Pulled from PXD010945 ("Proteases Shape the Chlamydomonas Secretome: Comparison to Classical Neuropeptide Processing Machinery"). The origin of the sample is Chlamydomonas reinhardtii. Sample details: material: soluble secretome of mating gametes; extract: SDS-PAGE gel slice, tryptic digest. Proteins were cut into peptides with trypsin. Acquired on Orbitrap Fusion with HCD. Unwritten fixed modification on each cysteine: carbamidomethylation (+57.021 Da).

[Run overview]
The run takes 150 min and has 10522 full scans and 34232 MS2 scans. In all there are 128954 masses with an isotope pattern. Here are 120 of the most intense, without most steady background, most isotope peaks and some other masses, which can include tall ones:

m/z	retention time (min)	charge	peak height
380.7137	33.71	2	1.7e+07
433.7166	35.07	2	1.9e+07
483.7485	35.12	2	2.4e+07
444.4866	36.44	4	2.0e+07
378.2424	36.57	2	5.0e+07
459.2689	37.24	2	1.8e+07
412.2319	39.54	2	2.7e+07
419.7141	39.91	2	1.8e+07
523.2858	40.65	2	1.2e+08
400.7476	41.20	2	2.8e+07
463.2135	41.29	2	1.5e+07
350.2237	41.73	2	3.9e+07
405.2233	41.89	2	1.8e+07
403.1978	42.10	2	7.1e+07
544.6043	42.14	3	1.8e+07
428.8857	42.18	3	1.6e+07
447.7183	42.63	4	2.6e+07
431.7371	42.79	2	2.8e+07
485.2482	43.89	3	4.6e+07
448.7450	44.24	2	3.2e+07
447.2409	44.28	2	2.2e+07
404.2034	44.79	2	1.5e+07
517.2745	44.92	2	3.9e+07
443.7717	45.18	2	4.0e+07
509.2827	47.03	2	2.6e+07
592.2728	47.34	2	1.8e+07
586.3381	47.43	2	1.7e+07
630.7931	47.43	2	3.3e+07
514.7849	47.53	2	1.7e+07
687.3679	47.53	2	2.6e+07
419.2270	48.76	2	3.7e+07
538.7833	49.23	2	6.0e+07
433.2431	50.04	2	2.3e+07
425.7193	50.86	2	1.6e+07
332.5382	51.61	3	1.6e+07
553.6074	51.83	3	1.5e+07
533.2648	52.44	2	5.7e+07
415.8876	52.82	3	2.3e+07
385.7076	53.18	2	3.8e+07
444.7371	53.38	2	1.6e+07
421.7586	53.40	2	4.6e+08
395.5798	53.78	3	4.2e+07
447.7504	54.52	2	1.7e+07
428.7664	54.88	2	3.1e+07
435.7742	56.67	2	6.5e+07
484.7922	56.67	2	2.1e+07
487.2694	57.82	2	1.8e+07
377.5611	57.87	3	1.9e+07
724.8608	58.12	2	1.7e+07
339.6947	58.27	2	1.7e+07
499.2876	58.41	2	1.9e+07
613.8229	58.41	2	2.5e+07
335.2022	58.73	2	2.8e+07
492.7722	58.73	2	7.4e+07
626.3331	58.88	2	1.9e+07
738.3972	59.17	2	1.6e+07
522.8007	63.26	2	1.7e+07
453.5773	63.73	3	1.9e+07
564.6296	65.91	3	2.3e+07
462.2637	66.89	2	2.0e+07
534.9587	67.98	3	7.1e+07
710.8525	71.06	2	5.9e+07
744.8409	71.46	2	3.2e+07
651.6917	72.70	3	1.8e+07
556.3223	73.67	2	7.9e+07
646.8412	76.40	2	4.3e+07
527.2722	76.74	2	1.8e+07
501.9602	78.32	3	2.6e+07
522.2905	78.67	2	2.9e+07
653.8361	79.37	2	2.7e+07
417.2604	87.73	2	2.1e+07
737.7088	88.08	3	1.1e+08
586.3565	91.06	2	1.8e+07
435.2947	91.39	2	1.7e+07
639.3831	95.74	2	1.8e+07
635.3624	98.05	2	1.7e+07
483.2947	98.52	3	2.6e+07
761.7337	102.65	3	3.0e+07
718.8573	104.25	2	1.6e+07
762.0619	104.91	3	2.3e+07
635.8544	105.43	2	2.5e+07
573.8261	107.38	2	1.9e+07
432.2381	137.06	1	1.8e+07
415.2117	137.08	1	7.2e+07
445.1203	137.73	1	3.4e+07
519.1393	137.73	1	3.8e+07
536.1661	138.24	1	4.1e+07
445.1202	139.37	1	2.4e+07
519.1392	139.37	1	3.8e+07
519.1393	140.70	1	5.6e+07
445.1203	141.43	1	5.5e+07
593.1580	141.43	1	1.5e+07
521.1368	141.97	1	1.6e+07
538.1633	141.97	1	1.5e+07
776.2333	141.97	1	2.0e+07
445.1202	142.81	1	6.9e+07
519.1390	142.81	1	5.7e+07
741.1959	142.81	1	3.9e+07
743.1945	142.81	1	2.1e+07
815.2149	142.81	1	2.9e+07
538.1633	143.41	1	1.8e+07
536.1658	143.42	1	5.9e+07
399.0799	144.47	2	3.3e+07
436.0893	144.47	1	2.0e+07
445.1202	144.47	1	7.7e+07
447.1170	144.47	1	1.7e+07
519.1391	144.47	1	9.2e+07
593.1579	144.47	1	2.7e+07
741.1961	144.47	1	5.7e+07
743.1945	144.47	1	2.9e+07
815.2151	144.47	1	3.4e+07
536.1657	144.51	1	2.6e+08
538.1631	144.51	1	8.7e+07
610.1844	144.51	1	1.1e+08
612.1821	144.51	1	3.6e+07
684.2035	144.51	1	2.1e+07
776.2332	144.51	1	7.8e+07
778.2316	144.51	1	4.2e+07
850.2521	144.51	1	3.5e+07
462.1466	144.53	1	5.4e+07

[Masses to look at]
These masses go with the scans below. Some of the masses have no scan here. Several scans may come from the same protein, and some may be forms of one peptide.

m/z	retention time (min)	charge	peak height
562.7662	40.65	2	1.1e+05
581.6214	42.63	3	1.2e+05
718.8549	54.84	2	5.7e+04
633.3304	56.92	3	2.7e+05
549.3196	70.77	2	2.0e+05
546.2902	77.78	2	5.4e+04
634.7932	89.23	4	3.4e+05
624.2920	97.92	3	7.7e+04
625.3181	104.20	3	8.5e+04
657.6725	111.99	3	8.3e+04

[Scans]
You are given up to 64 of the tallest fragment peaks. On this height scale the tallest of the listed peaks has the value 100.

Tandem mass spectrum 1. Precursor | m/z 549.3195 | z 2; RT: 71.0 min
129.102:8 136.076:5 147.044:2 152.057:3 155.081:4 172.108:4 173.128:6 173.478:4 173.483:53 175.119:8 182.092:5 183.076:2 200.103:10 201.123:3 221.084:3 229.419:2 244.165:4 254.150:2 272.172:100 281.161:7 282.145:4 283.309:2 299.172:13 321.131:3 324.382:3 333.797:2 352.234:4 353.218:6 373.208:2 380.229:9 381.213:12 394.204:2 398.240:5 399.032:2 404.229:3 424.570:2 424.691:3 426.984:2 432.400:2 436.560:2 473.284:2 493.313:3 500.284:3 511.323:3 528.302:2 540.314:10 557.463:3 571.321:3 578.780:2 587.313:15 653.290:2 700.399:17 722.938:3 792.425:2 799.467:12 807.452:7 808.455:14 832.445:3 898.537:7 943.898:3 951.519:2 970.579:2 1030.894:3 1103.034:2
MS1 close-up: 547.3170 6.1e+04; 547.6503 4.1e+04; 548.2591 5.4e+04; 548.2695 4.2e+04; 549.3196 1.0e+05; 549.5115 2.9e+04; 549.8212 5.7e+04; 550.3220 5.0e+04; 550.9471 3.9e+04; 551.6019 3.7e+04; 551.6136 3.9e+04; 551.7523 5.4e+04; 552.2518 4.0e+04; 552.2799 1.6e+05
Fragment annotation:
y1 175.119
y2 272.172
y4 500.284
y5 587.313
y6 700.399
y7 799.467
y8 898.537
b2 200.103
b3 299.172
b4 398.240
b5 511.323
b2-H2O 182.092
b2-NH3 183.076
b3-H2O 281.161
b3-NH3 282.145
b4-H2O 380.229
b4-NH3 381.213
b5-H2O 493.313
b8-H2O 808.455
a2 172.108
precursor-H2O++ 540.314
int(IS-CO) 173.128
int(IS) 201.123
Top candidate: QAVVISIDPR
Conf.: firm
Alternatives: none found
Protein: Uncharacterized protein (CHLRE_11g481500v5, A0A2K3D8R8)

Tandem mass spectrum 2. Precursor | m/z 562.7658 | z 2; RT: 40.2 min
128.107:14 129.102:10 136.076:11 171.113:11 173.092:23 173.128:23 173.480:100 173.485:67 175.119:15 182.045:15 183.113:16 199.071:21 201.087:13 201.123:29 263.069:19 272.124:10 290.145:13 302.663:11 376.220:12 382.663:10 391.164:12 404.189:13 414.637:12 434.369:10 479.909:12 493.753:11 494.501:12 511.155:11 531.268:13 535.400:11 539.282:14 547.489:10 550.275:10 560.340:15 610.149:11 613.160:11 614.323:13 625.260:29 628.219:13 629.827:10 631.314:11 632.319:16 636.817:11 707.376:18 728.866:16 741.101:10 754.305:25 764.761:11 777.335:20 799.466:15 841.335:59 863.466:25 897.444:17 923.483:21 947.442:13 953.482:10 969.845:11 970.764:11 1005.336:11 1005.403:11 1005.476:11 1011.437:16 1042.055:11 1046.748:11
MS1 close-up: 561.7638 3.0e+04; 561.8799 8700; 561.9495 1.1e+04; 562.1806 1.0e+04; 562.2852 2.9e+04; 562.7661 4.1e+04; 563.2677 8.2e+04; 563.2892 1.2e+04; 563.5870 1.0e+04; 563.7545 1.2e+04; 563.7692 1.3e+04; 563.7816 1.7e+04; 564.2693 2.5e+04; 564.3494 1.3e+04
Fragment annotation:
y1 175.119
y5 625.260
y6 754.305
y7 841.335
y9 1011.437
b2 171.113
y7-CH4SO 777.335
y9-CH4SO 947.442
Top candidate: LGLSETDM(ox)SR
Conf.: good
Alternatives: none found
Protein: EF-hand domain-containing protein (CHLRE_03g197500v5, A0A2K3DYQ5)
Likely also present: DM(ox)GVM(ox)AITAGK (2+, m/z 563.27): b2 263.069, y4 376.220, y6 560.340, y7 707.376, y9 863.466

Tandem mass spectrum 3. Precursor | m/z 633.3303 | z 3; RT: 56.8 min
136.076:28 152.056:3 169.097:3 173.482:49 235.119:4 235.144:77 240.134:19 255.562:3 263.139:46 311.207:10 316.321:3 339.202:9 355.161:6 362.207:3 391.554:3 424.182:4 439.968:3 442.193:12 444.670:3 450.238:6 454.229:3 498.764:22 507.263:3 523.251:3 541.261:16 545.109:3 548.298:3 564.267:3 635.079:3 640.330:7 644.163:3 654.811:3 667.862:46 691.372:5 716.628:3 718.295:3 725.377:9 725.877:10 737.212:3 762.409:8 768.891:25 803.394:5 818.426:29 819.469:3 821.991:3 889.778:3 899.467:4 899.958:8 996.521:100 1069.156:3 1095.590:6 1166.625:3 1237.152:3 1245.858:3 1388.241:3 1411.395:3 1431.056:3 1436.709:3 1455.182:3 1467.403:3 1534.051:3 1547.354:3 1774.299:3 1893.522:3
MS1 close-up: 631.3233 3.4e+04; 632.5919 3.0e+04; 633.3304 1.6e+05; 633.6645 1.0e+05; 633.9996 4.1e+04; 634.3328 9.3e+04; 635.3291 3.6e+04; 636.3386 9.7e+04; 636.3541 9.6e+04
Fragment annotation:
y6 691.372
y7 762.409
y8 899.467
y8++ 450.238
y9 996.521
y9++ 498.764
y10 1095.590
y10++ 548.298
y11 1166.625
y13++ 667.862
y14++ 725.377
y15++ 768.891
y16++ 818.426
y17++ 899.958
b2 263.139
b3 362.207
b5 564.267
b8 803.394
a2 235.144
int(PA) 169.097
int(PH) 235.119
int(PAA) 240.134
int(PAAV) 339.202
int(DPAA) 355.161
imm Y 136.076
y14++ isotope 725.877
Top candidate: VYVSDPAAVPHATVQTSR
Conf.: firm
Alternatives: none found
Protein: Uncharacterized protein (CHLRE_11g481500v5, A0A2K3D8R8)

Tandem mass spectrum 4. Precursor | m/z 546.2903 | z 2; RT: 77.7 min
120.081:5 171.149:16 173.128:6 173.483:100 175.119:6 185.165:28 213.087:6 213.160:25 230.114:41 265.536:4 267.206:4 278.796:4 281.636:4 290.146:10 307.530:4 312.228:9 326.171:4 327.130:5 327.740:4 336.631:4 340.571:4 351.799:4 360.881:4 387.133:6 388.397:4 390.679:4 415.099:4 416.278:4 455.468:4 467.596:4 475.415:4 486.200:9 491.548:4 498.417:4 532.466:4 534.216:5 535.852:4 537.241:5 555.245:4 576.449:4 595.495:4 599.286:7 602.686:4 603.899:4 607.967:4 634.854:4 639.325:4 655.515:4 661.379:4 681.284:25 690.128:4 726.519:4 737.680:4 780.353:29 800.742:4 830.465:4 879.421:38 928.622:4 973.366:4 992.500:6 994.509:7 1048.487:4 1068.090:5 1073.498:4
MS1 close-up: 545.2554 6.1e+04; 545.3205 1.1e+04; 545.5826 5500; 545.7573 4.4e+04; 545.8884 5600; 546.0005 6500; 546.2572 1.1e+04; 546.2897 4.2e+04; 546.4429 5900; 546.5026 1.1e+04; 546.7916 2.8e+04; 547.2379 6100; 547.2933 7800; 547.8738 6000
Fragment annotation:
y1 175.119
y2 290.146
y4 534.216
y5 681.284
y6 780.353
y6++ 390.679
y7 879.421
y8 992.500
b2 213.160
b3 312.228
a2 185.165
imm F 120.081
Top candidate: VLVVFEDDR
Conf.: firm
Alternatives: none found
Protein: EF-hand domain-containing protein (CHLRE_03g197500v5, A0A2K3DYQ5)

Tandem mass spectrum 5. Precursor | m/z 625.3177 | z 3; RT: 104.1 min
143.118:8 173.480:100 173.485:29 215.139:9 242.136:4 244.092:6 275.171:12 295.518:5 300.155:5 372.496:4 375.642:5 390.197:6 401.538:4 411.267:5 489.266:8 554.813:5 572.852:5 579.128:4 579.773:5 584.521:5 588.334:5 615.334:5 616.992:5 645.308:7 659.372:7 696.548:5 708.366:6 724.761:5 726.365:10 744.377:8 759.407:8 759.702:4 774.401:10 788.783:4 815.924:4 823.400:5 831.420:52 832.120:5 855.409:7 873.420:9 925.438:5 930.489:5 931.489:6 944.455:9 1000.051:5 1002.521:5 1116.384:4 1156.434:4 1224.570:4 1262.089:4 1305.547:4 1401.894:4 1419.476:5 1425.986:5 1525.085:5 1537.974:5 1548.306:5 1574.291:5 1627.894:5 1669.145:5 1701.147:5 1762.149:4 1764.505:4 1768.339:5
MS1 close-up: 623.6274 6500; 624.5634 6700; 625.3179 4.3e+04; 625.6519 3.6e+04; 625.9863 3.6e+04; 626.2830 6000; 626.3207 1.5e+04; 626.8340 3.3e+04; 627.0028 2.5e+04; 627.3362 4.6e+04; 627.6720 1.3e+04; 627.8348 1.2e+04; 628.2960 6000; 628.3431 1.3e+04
Fragment annotation:
y3 275.171
y4 390.197
y5 489.266
y6 588.334
y7 659.372
y8 774.401
y9 831.420
y10 930.489
b6 645.308
b7 744.377
b8 873.420
b9 944.455
b7-H2O 726.365
b8-H2O 855.409
a2 215.139
int(GDA) 244.092
int(EAV) 300.155
Top candidate: ELTTEAVEAVGDAVVDGAK
Conf.: firm
Alternatives: none found
Protein: Uncharacterized protein (CHLRE_14g632350v5, A0A2K3CYS9)

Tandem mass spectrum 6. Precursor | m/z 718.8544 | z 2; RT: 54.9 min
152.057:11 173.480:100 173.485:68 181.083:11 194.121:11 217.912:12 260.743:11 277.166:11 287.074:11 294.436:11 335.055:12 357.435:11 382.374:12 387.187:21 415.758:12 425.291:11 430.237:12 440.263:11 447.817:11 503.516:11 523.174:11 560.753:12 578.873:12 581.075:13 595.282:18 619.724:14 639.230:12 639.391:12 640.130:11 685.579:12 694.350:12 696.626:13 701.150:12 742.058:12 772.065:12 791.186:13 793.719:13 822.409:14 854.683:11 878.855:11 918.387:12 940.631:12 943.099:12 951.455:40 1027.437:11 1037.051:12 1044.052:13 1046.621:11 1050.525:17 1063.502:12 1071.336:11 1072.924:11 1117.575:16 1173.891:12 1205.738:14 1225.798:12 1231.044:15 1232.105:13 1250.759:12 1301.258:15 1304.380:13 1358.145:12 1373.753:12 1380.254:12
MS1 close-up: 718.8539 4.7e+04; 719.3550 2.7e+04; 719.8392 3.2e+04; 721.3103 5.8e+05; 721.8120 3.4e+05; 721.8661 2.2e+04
Fragment annotation:
y5 595.282
y6 694.350
y7 822.409
y8 951.455
y9 1050.525
b4 387.187
Top candidate: VSEAVEQVAYADR
Conf.: good
Alternatives: none found
Protein: CobW C-terminal domain-containing protein (CHLRE_16g692901v5, A0A2K3CSE2)

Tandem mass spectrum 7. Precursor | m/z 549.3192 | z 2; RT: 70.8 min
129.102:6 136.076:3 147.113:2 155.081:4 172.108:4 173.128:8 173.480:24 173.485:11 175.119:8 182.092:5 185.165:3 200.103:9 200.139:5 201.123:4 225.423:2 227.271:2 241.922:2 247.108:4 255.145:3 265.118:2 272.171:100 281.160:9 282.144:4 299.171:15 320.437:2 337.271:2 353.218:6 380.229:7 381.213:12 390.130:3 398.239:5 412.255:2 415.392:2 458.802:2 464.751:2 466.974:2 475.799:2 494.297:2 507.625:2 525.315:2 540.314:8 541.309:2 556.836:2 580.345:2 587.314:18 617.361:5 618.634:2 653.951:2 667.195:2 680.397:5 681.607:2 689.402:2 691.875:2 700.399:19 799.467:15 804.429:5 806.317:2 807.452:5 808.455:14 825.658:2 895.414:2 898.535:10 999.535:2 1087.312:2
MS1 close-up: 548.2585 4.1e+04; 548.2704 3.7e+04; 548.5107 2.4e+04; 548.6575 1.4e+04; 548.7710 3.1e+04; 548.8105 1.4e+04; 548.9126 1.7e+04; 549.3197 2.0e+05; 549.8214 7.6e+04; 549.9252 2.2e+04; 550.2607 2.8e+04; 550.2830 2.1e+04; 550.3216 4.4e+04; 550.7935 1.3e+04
Same precursor as scan 1 and at about the same time. Shared peaks include that scan's b3, b4, y1, y2, y5, y6, y7 and y8.
Fragment annotation:
y1 175.119
y2 272.171
y5 587.314
y6 700.399
y7 799.467
y8 898.535
b2 200.103
b3 299.171
b4 398.239
y2-NH3 255.145
b2-H2O 182.092
b3-H2O 281.160
b3-NH3 282.144
b4-H2O 380.229
b4-NH3 381.213
b5-NH3 494.297
b6-H2O 580.345
b8-H2O 808.455
a2 172.108
precursor-H2O++ 540.314
int(IS-CO) 173.128
int(IS) 201.123
Top candidate: QAVVISIDPR
Conf.: firm
Alternatives: none found
Protein: Uncharacterized protein (CHLRE_11g481500v5, A0A2K3D8R8)

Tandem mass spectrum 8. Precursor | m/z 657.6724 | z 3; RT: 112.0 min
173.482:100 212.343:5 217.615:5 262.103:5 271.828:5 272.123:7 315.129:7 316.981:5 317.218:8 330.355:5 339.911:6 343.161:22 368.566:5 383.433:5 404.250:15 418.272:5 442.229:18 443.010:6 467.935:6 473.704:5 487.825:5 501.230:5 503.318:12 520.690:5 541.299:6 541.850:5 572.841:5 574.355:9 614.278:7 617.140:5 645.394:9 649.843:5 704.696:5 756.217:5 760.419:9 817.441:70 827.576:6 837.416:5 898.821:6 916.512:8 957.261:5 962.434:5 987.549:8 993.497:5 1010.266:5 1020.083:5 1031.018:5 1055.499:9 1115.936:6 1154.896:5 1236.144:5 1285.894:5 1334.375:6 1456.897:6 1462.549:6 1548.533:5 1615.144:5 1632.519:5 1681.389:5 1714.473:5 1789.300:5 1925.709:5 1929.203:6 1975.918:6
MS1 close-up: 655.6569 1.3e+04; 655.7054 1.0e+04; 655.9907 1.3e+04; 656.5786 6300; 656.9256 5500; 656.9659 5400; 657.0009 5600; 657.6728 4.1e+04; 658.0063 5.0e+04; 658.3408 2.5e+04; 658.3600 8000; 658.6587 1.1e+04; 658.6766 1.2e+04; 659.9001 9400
Fragment annotation:
y3 317.218
y4 404.250
y5 503.318
y6 574.355
y7 645.394
y8 760.419
y9 817.441
y10 916.512
y11 987.549
b4 343.161
b5 442.229
b6 541.299
b12 1055.499
b10-H2O 837.416
int(VGD) 272.123
int(GDAA) 315.129
Top candidate: GAVDVVGDAAEAVGDAAVSVAK
Conf.: firm
Alternatives: none found
Protein: Uncharacterized protein (CHLRE_14g632350v5, A0A2K3CYS9)

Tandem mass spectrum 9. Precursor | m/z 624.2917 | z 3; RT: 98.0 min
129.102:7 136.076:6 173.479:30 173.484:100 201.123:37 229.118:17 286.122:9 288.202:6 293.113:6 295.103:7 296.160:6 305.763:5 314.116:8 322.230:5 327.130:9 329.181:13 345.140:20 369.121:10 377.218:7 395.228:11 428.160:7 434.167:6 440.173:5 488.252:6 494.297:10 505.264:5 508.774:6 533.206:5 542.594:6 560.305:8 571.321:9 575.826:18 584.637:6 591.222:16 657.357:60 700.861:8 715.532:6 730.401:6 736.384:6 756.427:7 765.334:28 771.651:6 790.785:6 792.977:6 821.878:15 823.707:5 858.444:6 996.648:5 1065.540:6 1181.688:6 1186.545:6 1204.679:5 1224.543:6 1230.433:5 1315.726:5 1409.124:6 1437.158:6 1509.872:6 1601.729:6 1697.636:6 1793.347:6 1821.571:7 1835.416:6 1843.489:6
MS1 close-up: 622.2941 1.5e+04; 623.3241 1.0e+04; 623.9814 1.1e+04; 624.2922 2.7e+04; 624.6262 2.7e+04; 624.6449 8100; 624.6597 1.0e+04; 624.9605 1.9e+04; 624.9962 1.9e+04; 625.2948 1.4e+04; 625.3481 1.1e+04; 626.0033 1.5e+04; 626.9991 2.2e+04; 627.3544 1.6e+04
Fragment annotation:
y3 345.140
y12++ 765.334
y13++ 821.878
b2 229.118
b4 505.264
y3-H2O 327.130
y7-NH3++ 440.173
a2 201.123
imm Y 136.076
Top candidate: DLIYEELVNHYHPND
Conf.: good
Alternatives: none found
Protein: Mitogen-activated protein kinase (CrMPK1, C0SPI7)

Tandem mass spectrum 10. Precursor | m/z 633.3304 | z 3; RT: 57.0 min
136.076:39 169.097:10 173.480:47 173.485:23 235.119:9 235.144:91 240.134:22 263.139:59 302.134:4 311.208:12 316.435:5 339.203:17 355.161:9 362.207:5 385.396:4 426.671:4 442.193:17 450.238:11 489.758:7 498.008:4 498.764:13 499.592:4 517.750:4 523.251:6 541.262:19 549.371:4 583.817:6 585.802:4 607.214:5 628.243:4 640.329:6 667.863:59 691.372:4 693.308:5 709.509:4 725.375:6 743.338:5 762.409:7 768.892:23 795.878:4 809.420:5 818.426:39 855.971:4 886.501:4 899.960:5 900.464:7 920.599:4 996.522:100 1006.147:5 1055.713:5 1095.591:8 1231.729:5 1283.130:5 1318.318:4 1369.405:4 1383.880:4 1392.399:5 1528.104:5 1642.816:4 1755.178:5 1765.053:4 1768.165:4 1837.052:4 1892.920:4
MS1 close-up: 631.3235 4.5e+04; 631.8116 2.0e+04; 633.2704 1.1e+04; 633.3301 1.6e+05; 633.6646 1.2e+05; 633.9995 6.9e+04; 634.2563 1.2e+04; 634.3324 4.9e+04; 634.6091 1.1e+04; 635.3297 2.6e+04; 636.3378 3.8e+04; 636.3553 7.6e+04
Same precursor as scan 3 and at about the same time. Recurring here: that scan's y9, y9++, y10, y13++, y14++, y15++, y16++ and y17++.
Fragment annotation:
y6 691.372
y7 762.409
y8++ 450.238
y9 996.522
y9++ 498.764
y10 1095.591
y11++ 583.817
y13++ 667.863
y14++ 725.375
y15++ 768.892
y16++ 818.426
y17++ 899.960
b2 263.139
b3 362.207
y9-H2O++ 489.758
y16-H2O++ 809.420
a2 235.144
int(PA) 169.097
int(PH) 235.119
int(PAA) 240.134
int(VSD) 302.134
int(PAAV) 339.203
int(DPAA) 355.161
imm Y 136.076
y17++ isotope 900.464
Top candidate: VYVSDPAAVPHATVQTSR
Conf.: firm
Alternatives: none found
Protein: Uncharacterized protein (CHLRE_11g481500v5, A0A2K3D8R8)

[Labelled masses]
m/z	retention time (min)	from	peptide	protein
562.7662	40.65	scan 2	LGLSETDM(ox)SR	EF-hand domain-containing protein (A0A2K3DYQ5)
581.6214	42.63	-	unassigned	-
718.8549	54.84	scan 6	VSEAVEQVAYADR	CobW C-terminal domain-containing protein (A0A2K3CSE2)
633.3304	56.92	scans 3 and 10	VYVSDPAAVPHATVQTSR	Uncharacterized protein (A0A2K3D8R8)
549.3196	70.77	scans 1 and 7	QAVVISIDPR	Uncharacterized protein (A0A2K3D8R8)
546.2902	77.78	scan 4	VLVVFEDDR	EF-hand domain-containing protein (A0A2K3DYQ5)
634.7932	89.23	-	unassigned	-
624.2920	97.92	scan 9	DLIYEELVNHYHPND	CrMPK1
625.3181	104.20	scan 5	ELTTEAVEAVGDAVVDGAK	Uncharacterized protein (A0A2K3CYS9)
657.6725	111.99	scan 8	GAVDVVGDAAEAVGDAAVSVAK	Uncharacterized protein (A0A2K3CYS9)

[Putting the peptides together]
- Scans 1, 3, 7 and 10: 2 peptides of Uncharacterized protein (CHLRE_11g481500v5, A0A2K3D8R8). These scans cover residues 331-340 and 342-359 of its 483 residues.
- Scans 2 and 4: 2 peptides of EF-hand domain-containing protein (CHLRE_03g197500v5, A0A2K3DYQ5). These scans cover residues 187-196 and 344-352 of its 456 residues.
- Scans 5 and 8: 2 peptides of Uncharacterized protein (CHLRE_14g632350v5, A0A2K3CYS9). These scans cover residues 99-120 and 179-197 of its 394 residues.